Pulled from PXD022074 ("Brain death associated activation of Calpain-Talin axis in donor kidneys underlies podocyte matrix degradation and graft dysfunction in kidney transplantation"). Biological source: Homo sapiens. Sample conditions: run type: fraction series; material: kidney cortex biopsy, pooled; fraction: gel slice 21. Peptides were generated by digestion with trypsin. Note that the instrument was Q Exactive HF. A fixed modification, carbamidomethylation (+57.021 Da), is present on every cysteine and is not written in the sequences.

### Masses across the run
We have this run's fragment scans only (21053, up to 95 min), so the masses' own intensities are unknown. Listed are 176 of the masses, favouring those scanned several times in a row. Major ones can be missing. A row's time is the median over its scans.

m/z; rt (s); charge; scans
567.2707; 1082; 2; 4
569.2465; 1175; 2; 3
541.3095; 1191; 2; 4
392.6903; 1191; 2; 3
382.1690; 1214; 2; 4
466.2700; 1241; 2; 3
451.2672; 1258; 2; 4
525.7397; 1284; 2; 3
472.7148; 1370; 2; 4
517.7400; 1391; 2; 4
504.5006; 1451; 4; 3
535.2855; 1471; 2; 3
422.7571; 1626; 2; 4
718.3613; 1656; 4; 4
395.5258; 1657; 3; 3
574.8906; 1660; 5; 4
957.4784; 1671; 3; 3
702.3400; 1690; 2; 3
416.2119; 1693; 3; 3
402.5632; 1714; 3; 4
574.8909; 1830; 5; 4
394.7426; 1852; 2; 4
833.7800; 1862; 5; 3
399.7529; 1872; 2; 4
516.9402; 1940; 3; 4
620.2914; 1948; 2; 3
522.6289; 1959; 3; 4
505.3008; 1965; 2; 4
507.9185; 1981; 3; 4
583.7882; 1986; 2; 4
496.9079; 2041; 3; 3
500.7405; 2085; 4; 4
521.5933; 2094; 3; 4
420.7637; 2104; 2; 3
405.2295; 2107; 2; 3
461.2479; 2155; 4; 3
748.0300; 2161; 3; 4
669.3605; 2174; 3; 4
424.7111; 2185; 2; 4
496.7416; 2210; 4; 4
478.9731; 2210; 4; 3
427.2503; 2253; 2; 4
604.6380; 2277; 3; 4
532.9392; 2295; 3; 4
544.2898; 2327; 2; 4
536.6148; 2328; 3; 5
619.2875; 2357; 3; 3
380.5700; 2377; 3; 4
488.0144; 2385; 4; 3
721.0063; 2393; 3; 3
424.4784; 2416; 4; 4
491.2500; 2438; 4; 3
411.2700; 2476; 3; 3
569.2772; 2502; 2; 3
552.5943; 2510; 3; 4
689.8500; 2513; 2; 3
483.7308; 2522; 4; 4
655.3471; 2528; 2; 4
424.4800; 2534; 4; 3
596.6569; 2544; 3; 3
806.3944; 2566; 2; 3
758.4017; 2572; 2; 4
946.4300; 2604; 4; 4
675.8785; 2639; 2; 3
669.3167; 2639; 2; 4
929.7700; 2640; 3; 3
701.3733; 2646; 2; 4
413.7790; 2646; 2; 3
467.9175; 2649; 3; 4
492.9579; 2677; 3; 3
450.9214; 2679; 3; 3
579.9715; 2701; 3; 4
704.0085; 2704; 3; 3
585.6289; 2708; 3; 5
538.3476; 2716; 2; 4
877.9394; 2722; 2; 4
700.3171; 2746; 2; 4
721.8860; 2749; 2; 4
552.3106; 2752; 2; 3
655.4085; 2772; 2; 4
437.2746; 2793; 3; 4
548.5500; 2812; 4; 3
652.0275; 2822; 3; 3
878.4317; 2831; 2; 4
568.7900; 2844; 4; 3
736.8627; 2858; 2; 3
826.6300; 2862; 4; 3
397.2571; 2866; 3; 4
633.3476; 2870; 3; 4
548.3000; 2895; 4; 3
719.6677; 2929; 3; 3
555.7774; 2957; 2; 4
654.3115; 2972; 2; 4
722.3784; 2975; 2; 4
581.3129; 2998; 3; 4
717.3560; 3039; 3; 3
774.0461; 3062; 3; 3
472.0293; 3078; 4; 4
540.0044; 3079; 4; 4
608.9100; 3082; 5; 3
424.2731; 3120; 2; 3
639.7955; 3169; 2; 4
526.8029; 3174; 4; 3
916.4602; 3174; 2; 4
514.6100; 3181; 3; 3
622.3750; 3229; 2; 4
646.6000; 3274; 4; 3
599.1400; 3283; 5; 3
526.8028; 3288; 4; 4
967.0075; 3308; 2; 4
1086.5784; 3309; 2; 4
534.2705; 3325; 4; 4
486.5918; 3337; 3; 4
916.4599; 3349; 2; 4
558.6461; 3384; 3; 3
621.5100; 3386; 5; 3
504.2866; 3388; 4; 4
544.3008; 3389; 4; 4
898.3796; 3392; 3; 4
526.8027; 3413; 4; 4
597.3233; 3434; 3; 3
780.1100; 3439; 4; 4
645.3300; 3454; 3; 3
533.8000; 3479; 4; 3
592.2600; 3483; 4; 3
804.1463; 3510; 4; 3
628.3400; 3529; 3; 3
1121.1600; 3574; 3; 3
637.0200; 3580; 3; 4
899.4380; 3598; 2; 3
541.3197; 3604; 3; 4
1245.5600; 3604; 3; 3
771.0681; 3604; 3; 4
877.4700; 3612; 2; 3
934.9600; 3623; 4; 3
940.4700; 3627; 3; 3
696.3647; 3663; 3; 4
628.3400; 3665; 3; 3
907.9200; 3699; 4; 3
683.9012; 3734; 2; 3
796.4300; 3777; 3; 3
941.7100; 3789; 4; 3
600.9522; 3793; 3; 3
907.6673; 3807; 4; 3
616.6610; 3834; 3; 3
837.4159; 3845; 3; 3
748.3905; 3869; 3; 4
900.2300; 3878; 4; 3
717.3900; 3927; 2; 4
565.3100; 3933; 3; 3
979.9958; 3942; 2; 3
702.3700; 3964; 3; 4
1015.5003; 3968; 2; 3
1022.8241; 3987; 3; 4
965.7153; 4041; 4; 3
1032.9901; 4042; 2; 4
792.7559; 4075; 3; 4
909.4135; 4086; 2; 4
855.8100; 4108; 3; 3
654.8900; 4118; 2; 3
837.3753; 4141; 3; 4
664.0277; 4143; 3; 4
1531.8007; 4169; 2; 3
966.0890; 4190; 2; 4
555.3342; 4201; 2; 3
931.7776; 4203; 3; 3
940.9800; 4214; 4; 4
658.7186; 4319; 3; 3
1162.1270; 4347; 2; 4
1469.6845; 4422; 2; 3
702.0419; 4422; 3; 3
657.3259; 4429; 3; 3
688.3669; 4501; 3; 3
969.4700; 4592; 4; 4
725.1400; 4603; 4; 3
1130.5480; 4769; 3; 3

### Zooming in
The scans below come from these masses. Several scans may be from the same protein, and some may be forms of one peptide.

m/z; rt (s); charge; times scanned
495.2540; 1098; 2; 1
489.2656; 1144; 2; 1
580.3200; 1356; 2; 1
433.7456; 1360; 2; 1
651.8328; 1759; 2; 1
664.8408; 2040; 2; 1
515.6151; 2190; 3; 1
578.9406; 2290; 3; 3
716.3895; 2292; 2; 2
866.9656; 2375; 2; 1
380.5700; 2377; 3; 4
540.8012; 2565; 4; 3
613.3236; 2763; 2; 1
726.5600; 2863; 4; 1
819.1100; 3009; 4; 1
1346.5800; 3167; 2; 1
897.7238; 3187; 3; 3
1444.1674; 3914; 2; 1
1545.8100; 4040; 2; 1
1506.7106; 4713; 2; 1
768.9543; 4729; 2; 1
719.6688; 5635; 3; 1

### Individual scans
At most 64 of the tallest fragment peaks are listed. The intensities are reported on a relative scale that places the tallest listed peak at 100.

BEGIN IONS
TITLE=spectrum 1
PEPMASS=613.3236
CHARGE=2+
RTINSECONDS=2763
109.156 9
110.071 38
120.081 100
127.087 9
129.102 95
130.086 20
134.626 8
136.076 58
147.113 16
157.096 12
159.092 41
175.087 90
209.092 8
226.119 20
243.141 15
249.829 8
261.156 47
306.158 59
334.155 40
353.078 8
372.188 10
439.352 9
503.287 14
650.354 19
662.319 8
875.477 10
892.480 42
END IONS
Proposed sequence: FWNKFLENK, firm
Protein: NADH dehydrogenase [ubiquinone] 1 beta subcomplex subunit 6 (NDUFB6, O95139)
Assignments: 147.113 y1 | 261.156 y2 | 503.287 y4 | 650.354 y5 | 892.480 y7 | 334.155 b2 | 129.102 y1-18 | 130.086 y1-17 | 372.188 y3-18 | 243.141 y4-18^2 | 875.477 y7-17 | 306.158 a2 | 120.081 F immonium | 159.092 W immonium

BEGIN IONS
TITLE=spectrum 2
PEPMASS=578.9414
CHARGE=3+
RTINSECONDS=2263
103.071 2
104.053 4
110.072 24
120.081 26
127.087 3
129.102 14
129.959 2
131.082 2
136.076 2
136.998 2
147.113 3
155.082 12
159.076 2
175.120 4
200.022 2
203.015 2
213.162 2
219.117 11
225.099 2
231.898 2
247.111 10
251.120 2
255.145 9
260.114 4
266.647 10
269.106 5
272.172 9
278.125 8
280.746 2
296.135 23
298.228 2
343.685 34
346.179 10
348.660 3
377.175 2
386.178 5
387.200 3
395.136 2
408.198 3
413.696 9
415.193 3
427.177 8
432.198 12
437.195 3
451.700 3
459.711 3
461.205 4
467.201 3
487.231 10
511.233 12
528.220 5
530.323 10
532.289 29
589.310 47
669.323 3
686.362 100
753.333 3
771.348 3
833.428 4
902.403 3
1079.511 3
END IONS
Proposed sequence: ASHMTKDMFPGPYPR, firm
Protein: NADH dehydrogenase [ubiquinone] 1 beta subcomplex subunit 8, mitochondrial (NDUFB8, O95169)
Assignments: 175.120 y1 | 272.172 y2 | 532.289 y4 | 266.647 y4^2 | 589.310 y5 | 686.362 y6 | 343.685 y6^2 | 833.428 y7 | 1079.511 y9 | 159.076 b2 | 296.135 b3 | 427.177 b4 | 528.220 b5 | 771.348 b7 | 386.178 b7^2 | 902.403 b8 | 451.700 b8^2 | 255.145 y2-17 | 278.125 b3-18 | 753.333 b7-18 | 377.175 b7-18^2 | 131.082 a2 | 127.087 PG-28 internal | 155.082 PG internal | 225.099 SH internal | 269.106 HM internal | 104.053 M immonium | 110.072 H immonium | 120.081 F immonium | 136.076 Y immonium

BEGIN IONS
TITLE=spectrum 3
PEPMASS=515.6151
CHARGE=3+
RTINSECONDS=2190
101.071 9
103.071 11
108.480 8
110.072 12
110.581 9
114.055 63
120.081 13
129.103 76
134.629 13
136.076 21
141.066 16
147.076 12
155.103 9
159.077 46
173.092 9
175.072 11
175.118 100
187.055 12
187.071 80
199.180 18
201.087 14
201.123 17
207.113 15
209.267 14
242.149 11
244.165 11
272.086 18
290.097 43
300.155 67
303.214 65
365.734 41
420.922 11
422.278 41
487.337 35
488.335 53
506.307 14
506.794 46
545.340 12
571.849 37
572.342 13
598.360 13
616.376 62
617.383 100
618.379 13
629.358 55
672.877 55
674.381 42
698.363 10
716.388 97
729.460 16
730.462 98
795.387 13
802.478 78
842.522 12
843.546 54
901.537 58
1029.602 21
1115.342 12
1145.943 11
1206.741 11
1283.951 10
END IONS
Proposed sequence: (+42.01)-ASSDIQVKELEKR, firm
Protein: Stathmin (STMN1, P16949)
Assignments: 175.118 y1 | 303.214 y2 | 545.340 y4 | 674.381 y5 | 802.478 y6 | 901.537 y7 | 1029.602 y8 | 571.849 y9^2 | 629.358 y10^2 | 672.877 y11^2 | 716.388 y12^2 | 114.055 b1 | 201.087 b2 | 506.794 y8-17^2 | 173.092 a2 | 272.086 SSD-18 internal | 290.097 SSD internal | 101.071 Q immonium

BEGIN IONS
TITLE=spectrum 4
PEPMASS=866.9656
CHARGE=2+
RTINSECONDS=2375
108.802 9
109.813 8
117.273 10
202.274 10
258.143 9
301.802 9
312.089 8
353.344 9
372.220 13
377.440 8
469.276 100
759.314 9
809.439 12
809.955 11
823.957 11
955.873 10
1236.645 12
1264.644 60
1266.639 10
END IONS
Proposed sequence: DQELSPREPVLPPQK, tentative
Protein: NADH dehydrogenase [ubiquinone] 1 beta subcomplex subunit 6 (NDUFB6, O95139), if the peptide is right
Assignments: 372.220 y3 | 469.276 y4 | 809.439 y14^2 | 1264.644 b11 | 258.143 y2-17

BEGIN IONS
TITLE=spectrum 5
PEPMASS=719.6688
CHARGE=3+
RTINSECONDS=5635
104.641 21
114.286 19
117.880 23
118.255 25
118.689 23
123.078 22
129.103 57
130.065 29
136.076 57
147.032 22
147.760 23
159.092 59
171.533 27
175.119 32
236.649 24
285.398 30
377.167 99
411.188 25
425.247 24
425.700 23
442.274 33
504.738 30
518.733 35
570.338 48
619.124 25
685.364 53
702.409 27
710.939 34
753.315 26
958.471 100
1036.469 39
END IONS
Proposed sequence: SQHERDPWYSWDQPGLR, firm
Protein: NADH dehydrogenase [ubiquinone] 1 beta subcomplex subunit 8, mitochondrial (NDUFB8, O95169)
Assignments: 175.119 y1 | 442.274 y4 | 570.338 y5 | 685.364 y6 | 958.471 y8 | 753.315 b6 | 377.167 b6^2 | 425.700 b7^2 | 1036.469 b8 | 518.733 b8^2 | 425.247 y4-17 | 136.076 Y immonium | 159.092 W immonium

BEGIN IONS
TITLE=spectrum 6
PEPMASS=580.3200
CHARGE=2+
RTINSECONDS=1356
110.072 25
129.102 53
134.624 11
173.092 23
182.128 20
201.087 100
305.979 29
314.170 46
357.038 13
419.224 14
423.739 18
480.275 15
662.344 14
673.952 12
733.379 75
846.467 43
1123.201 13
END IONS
Proposed sequence: AEIIADKQSGK, firm
Protein: Heterogeneous nuclear ribonucleoprotein A0 (HNRNPA0, Q13151)
Assignments: 419.224 y4 | 662.344 y6 | 733.379 y7 | 846.467 y8 | 423.739 y8^2 | 480.275 y9^2 | 201.087 b2 | 314.170 b3 | 129.102 y1-18 | 173.092 a2

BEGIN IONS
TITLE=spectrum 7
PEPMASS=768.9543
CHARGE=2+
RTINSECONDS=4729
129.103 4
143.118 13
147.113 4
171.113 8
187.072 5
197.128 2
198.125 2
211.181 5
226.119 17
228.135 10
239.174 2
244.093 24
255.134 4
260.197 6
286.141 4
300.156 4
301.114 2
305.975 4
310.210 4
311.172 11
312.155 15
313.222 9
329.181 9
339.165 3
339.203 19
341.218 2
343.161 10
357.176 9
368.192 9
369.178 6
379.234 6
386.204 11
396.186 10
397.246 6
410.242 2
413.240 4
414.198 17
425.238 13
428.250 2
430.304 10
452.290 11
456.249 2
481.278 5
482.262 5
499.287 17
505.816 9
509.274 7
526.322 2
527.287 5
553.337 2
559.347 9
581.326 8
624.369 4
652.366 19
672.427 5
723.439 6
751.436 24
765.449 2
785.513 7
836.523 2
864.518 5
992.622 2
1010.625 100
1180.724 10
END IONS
Proposed sequence: ADGLGIPQLLEAVLK, firm
Protein: Fucose mutarotase (FUOM, A2VDF0)
Assignments: 147.113 y1 | 260.197 y2 | 430.304 y4 | 559.347 y5 | 672.427 y6 | 785.513 y7 | 1010.625 y9 | 505.816 y9^2 | 1180.724 y11 | 187.072 b2 | 244.093 b3 | 357.176 b4 | 414.198 b5 | 527.287 b6 | 129.103 y1-18 | 992.622 y9-18 | 339.165 b4-18 | 396.186 b5-18 | 509.274 b6-18 | 329.181 a4 | 386.204 a5 | 499.287 a6 | 143.118 GL-28 internal | 171.113 GL internal | 198.125 PQ-28 internal | 226.119 PQ internal | 228.135 GLG internal | 286.141 DGL internal | 300.156 EAV internal | 339.203 IPQ internal | 341.218 GLGI internal | 343.161 DGLG internal | 413.240 LEAV internal | 452.290 IPQL internal | 581.326 PQLLE internal | 652.366 PQLLEA internal

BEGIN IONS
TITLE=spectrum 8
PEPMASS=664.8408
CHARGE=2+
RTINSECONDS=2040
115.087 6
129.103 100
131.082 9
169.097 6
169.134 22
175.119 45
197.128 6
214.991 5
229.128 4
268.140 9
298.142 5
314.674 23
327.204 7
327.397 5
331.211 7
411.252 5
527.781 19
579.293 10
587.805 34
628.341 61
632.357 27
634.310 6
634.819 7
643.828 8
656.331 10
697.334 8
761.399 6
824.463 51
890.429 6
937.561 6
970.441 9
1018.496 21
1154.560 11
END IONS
Proposed sequence: (+26.02)-QRQEELCLAR, good
Protein: Retinol-binding protein 4 (RBP4, P02753)
Assignments: 175.119 y1 | 632.357 y5 | 761.399 y6 | 890.429 y7 | 1018.496 y8 | 587.805 y9^2 | 697.334 b5 | 970.441 b7 | 1154.560 b9 | 229.128 y2-17 | 579.293 y9-17^2 | 411.252 a3 | 656.331 precursor-17^2

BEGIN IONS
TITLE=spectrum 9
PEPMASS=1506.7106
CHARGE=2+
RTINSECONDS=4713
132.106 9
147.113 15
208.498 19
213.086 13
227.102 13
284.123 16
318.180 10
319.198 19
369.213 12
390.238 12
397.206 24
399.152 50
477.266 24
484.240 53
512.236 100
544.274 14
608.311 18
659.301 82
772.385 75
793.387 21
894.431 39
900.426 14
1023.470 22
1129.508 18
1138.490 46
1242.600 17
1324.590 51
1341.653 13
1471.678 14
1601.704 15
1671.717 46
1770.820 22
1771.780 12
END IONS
Proposed sequence: DPEGLFLQDNIVAEFSVDETGQMSATAK, firm
Protein: Retinol-binding protein 4 (RBP4, P02753)
Assignments: 147.113 y1 | 319.198 y3 | 390.238 y4 | 477.266 y5 | 608.311 y6 | 793.387 y8 | 894.431 y9 | 1023.470 y10 | 1138.490 y11 | 1324.590 y13 | 1471.678 y14 | 1770.820 y17 | 213.086 b2 | 399.152 b4 | 512.236 b5 | 659.301 b6 | 772.385 b7 | 1129.508 b10 | 1242.600 b11 | 1341.653 b12 | 484.240 a5 | 227.102 PE internal | 284.123 PEG internal | 318.180 GLF internal | 397.206 PEGL internal | 544.274 PEGLF internal

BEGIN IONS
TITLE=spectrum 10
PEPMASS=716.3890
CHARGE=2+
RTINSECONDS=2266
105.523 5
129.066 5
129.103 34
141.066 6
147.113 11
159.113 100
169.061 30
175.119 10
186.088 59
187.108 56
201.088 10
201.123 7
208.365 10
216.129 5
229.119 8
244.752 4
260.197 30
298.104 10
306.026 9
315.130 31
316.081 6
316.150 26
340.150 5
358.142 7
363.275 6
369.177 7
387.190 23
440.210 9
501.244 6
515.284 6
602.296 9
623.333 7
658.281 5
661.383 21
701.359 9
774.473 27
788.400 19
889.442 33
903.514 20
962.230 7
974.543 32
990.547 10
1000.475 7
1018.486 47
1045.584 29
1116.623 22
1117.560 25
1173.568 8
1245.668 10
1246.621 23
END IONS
Proposed sequence: SVEAAAELSAKDLK, firm
Protein: Parathymosin (PTMS, P20962)
Assignments: 147.113 y1 | 260.197 y2 | 661.383 y6 | 774.473 y7 | 903.514 y8 | 974.543 y9 | 1045.584 y10 | 1116.623 y11 | 1245.668 y12 | 623.333 y12^2 | 187.108 b2 | 316.150 b3 | 387.190 b4 | 129.103 y1-18 | 369.177 b4-18 | 440.210 b5-18 | 159.113 a2 | 201.088 EA internal | 201.123 LS internal | 229.119 VE internal
Probably mixed in: GQEVETSVTYYR, charge 2, m/z 716.34; its peaks: 175.119 y1 | 186.088 b2 | 315.130 b3 | 501.244 y3 | 602.296 y4 | 701.359 y5 | 889.442 y7 | 1018.486 y8

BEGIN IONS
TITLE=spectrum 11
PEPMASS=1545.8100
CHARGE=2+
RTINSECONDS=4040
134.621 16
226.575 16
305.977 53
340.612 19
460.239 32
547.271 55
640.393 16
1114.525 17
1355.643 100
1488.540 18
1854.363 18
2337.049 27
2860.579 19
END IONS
Proposed sequence: VTVLGVATAPQQVLSN(+0.98)GVPVSNFTYSPDTK, speculative; alternatively VTVLGVATAPQQVLSNGVPVSNFTYSPDTK with an M+1 precursor, speculative
Deamidation and a 13C precursor both add about 1 Da.
Protein: Lysosomal alpha-glucosidase (GAA, P10253), if the peptide is right
Assignments, taking the likeliest candidate: 460.239 y4 | 547.271 y5 | 1355.643 y12 | 640.393 b7

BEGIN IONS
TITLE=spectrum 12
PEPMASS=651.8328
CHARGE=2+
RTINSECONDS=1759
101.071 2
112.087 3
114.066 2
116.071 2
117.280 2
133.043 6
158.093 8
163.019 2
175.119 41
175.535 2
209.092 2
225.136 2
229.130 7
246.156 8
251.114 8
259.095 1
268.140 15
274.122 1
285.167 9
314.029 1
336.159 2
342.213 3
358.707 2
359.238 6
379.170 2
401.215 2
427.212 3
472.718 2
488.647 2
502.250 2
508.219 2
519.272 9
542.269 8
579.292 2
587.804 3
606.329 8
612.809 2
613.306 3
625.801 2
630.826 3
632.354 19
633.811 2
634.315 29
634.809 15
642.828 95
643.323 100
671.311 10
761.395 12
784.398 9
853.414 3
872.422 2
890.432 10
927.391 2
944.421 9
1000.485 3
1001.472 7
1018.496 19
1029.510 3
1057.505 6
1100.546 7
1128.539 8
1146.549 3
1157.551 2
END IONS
Against scan 8, this peptide measures about 26.02 Da lighter. Shared peaks include scan 8's y1, y5, y6, y7, y8 and y9^2. Shifted by that mass: that scan's b5 to 671.311, b7 to 944.421, b9 to 1128.539.
Proposed sequence: QRQEELCLAR, firm
Protein: Retinol-binding protein 4 (RBP4, P02753)
Assignments: 175.119 y1 | 246.156 y2 | 359.238 y3 | 519.272 y4 | 632.354 y5 | 761.395 y6 | 890.432 y7 | 1018.496 y8 | 587.804 y9^2 | 285.167 b2 | 542.269 b4 | 671.311 b5 | 336.159 b5^2 | 784.398 b6 | 944.421 b7 | 472.718 b7^2 | 1057.505 b8 | 1128.539 b9 | 158.093 y1-17 | 229.130 y2-17 | 342.213 y3-17 | 502.250 y4-17 | 872.422 y7-18 | 1000.485 y8-18 | 1001.472 y8-17 | 579.292 y9-17^2 | 268.140 b2-17 | 927.391 b7-17 | 101.071 a1 | 1029.510 a8 | 1100.546 a9 | 642.828 precursor-18^2 | 643.323 precursor-17^2 | 259.095 EE internal | 274.122 LC internal | 112.087 R-17 immonium | 133.043 C(cam) immonium

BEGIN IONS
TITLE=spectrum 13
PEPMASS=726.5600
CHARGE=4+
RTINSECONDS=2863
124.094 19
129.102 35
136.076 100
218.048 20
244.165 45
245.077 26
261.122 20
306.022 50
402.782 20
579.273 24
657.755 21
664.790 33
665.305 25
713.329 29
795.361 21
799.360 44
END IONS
Proposed sequence: KYNMRVEDYEPYPDDGMGYGDYPK with an M+1 precursor, tentative; alternatively KYN(+0.98)MRVEDYEPYPDDGMGYGDYPK, speculative
Deamidation and a 13C precursor both add about 1 Da.
Protein: NADH dehydrogenase [ubiquinone] 1 beta subcomplex subunit 8, mitochondrial (NDUFB8, O95169), if the peptide is right
Assignments, taking the likeliest candidate: 244.165 y2 | 579.273 y5 | 799.360 y7 | 664.790 b10^2 | 713.329 b11^2 | 129.102 y1-18 | 245.077 ED internal | 261.122 PY internal | 136.076 Y immonium

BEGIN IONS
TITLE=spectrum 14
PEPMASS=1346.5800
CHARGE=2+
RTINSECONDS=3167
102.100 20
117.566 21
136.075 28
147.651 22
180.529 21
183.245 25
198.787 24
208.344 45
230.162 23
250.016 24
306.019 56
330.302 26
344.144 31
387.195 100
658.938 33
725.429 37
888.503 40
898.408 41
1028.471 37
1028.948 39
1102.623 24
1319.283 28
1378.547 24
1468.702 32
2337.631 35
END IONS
Proposed sequence: VEDYEPYPDDGMGYGDYPKLPDR with an M+1 precursor, good
Protein: NADH dehydrogenase [ubiquinone] 1 beta subcomplex subunit 8, mitochondrial (NDUFB8, O95169)
Assignments: 387.195 y3 | 725.429 y6 | 888.503 y7 | 1468.702 y13 | 898.408 y16^2 | 1028.471 y18^2 | 344.144 b3 | 136.075 Y immonium

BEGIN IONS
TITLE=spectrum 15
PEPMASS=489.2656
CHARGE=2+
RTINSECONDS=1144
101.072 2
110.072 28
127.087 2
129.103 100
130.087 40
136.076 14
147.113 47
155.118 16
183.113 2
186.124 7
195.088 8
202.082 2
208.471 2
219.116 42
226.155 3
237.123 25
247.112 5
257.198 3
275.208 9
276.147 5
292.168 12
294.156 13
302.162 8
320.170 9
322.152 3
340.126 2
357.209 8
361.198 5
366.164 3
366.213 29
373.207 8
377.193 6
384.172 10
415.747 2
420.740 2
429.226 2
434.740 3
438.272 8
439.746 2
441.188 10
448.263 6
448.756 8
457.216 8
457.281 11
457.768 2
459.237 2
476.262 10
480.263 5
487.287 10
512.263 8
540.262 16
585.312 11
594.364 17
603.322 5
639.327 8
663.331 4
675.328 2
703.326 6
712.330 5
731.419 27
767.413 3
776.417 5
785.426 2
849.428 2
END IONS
Proposed sequence: M(+15.99)VHGVYKK, firm
Protein: NADH dehydrogenase [ubiquinone] 1 beta subcomplex subunit 6 (NDUFB6, O95139)
Assignments: 147.113 y1 | 275.208 y2 | 438.272 y3 | 594.364 y5 | 731.419 y6 | 366.213 y6^2 | 415.747 y7^2 | 247.112 b2 | 384.172 b3 | 441.188 b4 | 540.262 b5 | 703.326 b6 | 129.103 y1-18 | 130.087 y1-17 | 257.198 y2-18 | 183.113 b2-64 | 320.170 b3-64 | 366.164 b3-18 | 377.193 b4-64 | 476.262 b5-64 | 639.327 b6-64 | 219.116 a2 | 512.263 a5 | 675.328 a6 | 480.263 precursor-18^2 | 195.088 HG internal | 292.168 YK internal | 294.156 VHG internal | 457.216 HGVY internal | 110.072 H immonium | 136.076 Y immonium

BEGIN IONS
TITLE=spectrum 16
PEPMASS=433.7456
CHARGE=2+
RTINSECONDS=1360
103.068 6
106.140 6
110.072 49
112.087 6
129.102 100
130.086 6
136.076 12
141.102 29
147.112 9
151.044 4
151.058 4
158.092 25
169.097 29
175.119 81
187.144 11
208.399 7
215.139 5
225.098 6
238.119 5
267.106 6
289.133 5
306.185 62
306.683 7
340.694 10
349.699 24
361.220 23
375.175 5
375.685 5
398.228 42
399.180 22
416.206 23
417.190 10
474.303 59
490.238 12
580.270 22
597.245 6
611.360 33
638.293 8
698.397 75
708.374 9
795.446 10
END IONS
Proposed sequence: APSHLSVR, firm
Protein: Probable N-acetyltransferase 14 (NAT14, Q8WUY8)
Assignments: 175.119 y1 | 361.220 y3 | 474.303 y4 | 611.360 y5 | 306.185 y5^2 | 698.397 y6 | 349.699 y6^2 | 795.446 y7 | 398.228 y7^2 | 169.097 b2 | 158.092 y1-17 | 340.694 y6-18^2 | 238.119 b3-18 | 375.175 b4-18 | 141.102 a2 | 225.098 SH internal | 110.072 H immonium | 112.087 R-17 immonium

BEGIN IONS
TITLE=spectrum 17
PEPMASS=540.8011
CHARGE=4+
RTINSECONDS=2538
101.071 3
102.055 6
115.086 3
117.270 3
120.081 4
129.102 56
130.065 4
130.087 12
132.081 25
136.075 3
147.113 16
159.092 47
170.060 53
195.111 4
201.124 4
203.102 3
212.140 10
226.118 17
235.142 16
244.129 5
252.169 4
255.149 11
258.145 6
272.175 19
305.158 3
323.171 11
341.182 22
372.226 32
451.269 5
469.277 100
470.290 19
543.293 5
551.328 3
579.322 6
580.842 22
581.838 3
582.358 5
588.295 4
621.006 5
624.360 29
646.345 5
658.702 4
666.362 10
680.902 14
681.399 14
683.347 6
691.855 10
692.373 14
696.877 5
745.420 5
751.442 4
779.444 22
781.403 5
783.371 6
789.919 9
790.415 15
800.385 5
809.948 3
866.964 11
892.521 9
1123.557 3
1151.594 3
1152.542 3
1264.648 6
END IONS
Proposed sequence: WLKDQELSPREPVLPPQK, firm
Protein: NADH dehydrogenase [ubiquinone] 1 beta subcomplex subunit 6 (NDUFB6, O95139)
Assignments: 147.113 y1 | 372.226 y3 | 469.277 y4 | 235.142 y4^2 | 582.358 y5 | 580.842 y10^2 | 624.360 y11^2 | 680.902 y12^2 | 745.420 y13^2 | 866.964 y15^2 | 621.006 y16^3 | 658.702 y17^3 | 543.293 b4 | 800.385 b6 | 691.855 b11^2 | 789.919 b13^2 | 129.102 y1-18 | 130.087 y1-17 | 258.145 y2-17 | 451.269 y4-18 | 783.371 b6-17 | 683.347 b11-17^2 | 781.403 b13-17^2 | 272.175 a2 | 195.111 PP internal | 201.124 LS internal | 226.118 PQ internal | 244.129 KD internal | 323.171 PPQ internal | 579.322 PREPV internal | 101.071 Q immonium | 102.055 E immonium | 159.092 W immonium | 681.399 y12^2 iso1 | 790.415 b13^2 iso1

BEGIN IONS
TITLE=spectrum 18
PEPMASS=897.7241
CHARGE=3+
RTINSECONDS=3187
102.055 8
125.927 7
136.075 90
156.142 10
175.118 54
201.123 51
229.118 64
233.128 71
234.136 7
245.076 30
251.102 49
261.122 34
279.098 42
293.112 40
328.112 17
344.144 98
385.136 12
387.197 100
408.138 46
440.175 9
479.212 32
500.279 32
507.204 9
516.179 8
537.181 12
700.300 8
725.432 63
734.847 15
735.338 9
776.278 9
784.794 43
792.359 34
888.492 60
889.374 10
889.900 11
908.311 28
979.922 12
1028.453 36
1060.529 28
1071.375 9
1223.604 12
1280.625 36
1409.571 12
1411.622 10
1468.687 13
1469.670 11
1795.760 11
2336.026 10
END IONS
Proposed sequence: VEDYEPYPDDGMGYGDYPKLPDR, firm
Protein: NADH dehydrogenase [ubiquinone] 1 beta subcomplex subunit 8, mitochondrial (NDUFB8, O95169)
Assignments: 175.118 y1 | 387.197 y3 | 500.279 y4 | 725.432 y6 | 888.492 y7 | 1060.529 y9 | 1223.604 y10 | 1280.625 y11 | 1468.687 y13 | 734.847 y13^2 | 792.359 y14^2 | 979.922 y17^2 | 1028.453 y18^2 | 229.118 b2 | 344.144 b3 | 507.204 b4 | 201.123 a2 | 479.212 a4 | 233.128 PY-28 internal | 245.076 ED internal | 251.102 DY-28 internal | 261.122 PY internal | 279.098 DY internal | 293.112 YE internal | 328.112 PDD internal | 385.136 PDDG internal | 408.138 EDY internal | 537.181 EDYE internal | 102.055 E immonium | 136.075 Y immonium

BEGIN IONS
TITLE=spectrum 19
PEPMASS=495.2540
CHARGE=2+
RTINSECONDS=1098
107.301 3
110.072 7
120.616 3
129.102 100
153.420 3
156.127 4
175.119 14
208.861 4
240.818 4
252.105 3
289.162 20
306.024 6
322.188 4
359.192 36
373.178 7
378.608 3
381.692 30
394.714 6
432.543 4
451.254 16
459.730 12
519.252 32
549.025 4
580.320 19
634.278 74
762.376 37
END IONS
Proposed sequence: AGVKDTENR, firm
Protein: Probable N-acetyltransferase 14 (NAT14, Q8WUY8)
Assignments: 175.119 y1 | 289.162 y2 | 519.252 y4 | 634.278 y5 | 762.376 y6 | 381.692 y6^2 | 459.730 y8^2 | 373.178 y6-17^2

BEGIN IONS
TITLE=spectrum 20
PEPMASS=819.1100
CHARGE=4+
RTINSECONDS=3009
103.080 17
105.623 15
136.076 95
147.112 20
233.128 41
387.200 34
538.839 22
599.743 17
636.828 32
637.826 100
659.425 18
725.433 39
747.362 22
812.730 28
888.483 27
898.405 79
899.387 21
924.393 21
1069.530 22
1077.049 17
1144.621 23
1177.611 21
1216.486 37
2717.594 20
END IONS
Proposed sequence: YNM(+15.99)RVEDYEPYPDDGMGYGDYPKLPDR with an M+2 precursor, tentative
Protein: NADH dehydrogenase [ubiquinone] 1 beta subcomplex subunit 8, mitochondrial (NDUFB8, O95169), if the peptide is right
Assignments: 387.200 y3 | 725.433 y6 | 888.483 y7 | 898.405 y16^2 | 924.393 b7 | 1216.486 b9 | 599.743 b9-18^2 | 136.076 Y immonium

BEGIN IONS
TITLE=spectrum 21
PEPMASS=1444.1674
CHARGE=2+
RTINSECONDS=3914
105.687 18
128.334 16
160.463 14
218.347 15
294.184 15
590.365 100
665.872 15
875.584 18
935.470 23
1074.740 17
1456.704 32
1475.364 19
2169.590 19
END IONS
Proposed sequence: LLNNWDVCADMVGTFTDTEDPAKFK, tentative
Protein: Retinol-binding protein 4 (RBP4, P02753), if the peptide is right
Assignments: 294.184 y2 | 590.365 y5 | 935.470 y8 | 1456.704 y13

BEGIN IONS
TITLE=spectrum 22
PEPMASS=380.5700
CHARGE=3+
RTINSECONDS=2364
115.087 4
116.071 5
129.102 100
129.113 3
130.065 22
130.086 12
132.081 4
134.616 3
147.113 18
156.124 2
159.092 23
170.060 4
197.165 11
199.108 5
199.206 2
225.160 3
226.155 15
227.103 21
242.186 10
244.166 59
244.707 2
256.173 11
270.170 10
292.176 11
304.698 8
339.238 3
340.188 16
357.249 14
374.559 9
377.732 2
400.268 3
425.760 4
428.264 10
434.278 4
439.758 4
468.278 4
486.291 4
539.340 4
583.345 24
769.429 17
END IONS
Proposed sequence: KLKWPELPK with an M+1 precursor, good
Protein: Retinoid-inducible serine carboxypeptidase (SCPEP1, Q9HB40)
Assignments: 147.113 y1 | 244.166 y2 | 357.249 y3 | 486.291 y4 | 583.345 y5 | 292.176 y5^2 | 769.429 y6 | 242.186 b2 | 129.102 y1-18 | 130.086 y1-17 | 226.155 y2-18 | 339.238 y3-18 | 468.278 y4-18 | 225.160 b2-17 | 270.170 b4-17^2 | 439.758 b7-17^2 | 374.559 precursor-17^3 | 199.108 PE-28 internal | 227.103 PE internal | 340.188 PEL internal | 428.264 LKW internal | 159.092 W immonium

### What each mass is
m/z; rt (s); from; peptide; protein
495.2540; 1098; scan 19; AGVKDTENR; NAT14
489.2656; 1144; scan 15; M(+15.99)VHGVYKK; NDUFB6
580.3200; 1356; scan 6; AEIIADKQSGK; HNRNPA0
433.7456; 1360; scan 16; APSHLSVR; NAT14
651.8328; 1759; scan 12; QRQEELCLAR; RBP4
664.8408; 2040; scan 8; (+26.02)-QRQEELCLAR; RBP4
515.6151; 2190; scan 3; (+42.01)-ASSDIQVKELEKR; STMN1
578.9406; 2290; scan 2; ASHMTKDMFPGPYPR; NDUFB8
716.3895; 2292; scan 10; SVEAAAELSAKDLK; PTMS
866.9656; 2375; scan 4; DQELSPREPVLPPQK (uncertain); NDUFB6, if the peptide is right
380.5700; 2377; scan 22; KLKWPELPK with an M+1 precursor; SCPEP1
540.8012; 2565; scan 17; WLKDQELSPREPVLPPQK; NDUFB6
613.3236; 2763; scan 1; FWNKFLENK; NDUFB6
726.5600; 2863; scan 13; KYNMRVEDYEPYPDDGMGYGDYPK with an M+1 precursor (only a guess); NDUFB8, if the peptide is right
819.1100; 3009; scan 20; YNM(+15.99)RVEDYEPYPDDGMGYGDYPKLPDR with an M+2 precursor (uncertain); NDUFB8, if the peptide is right
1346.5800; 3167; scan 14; VEDYEPYPDDGMGYGDYPKLPDR with an M+1 precursor; NDUFB8
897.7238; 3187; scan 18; VEDYEPYPDDGMGYGDYPKLPDR; NDUFB8
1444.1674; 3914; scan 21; LLNNWDVCADMVGTFTDTEDPAKFK (uncertain); RBP4, if the peptide is right
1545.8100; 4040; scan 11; VTVLGVATAPQQVLSN(+0.98)GVPVSNFTYSPDTK (only a guess); GAA, if the peptide is right
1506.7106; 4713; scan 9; DPEGLFLQDNIVAEFSVDETGQMSATAK; RBP4
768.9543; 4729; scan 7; ADGLGIPQLLEAVLK; FUOM
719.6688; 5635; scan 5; SQHERDPWYSWDQPGLR; NDUFB8

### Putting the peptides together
- Scans 1, 15 and 17: 3 peptides of NADH dehydrogenase [ubiquinone] 1 beta subcomplex subunit 6 (NDUFB6, O95139). These scans cover residues 22-39, 46-54 and 60-67 of its 128 residues. Scan 4 may belong here too.
- Scans 2, 5, 14 and 18: 3 peptides of NADH dehydrogenase [ubiquinone] 1 beta subcomplex subunit 8, mitochondrial (NDUFB8, O95169). These scans cover residues 29-43 and 59-98 of its 186 residues. Scans 13 and 20 may belong here too.
- Scans 8, 9 and 12: 2 peptides of Retinol-binding protein 4 (RBP4, P02753). These scans cover residues 49-76 and 172-181 of its 201 residues. Scan 21 may belong here too.
- Scans 16 and 19: 2 peptides of Probable N-acetyltransferase 14 (NAT14, Q8WUY8). These scans cover residues 2-9 and 25-33 of its 206 residues.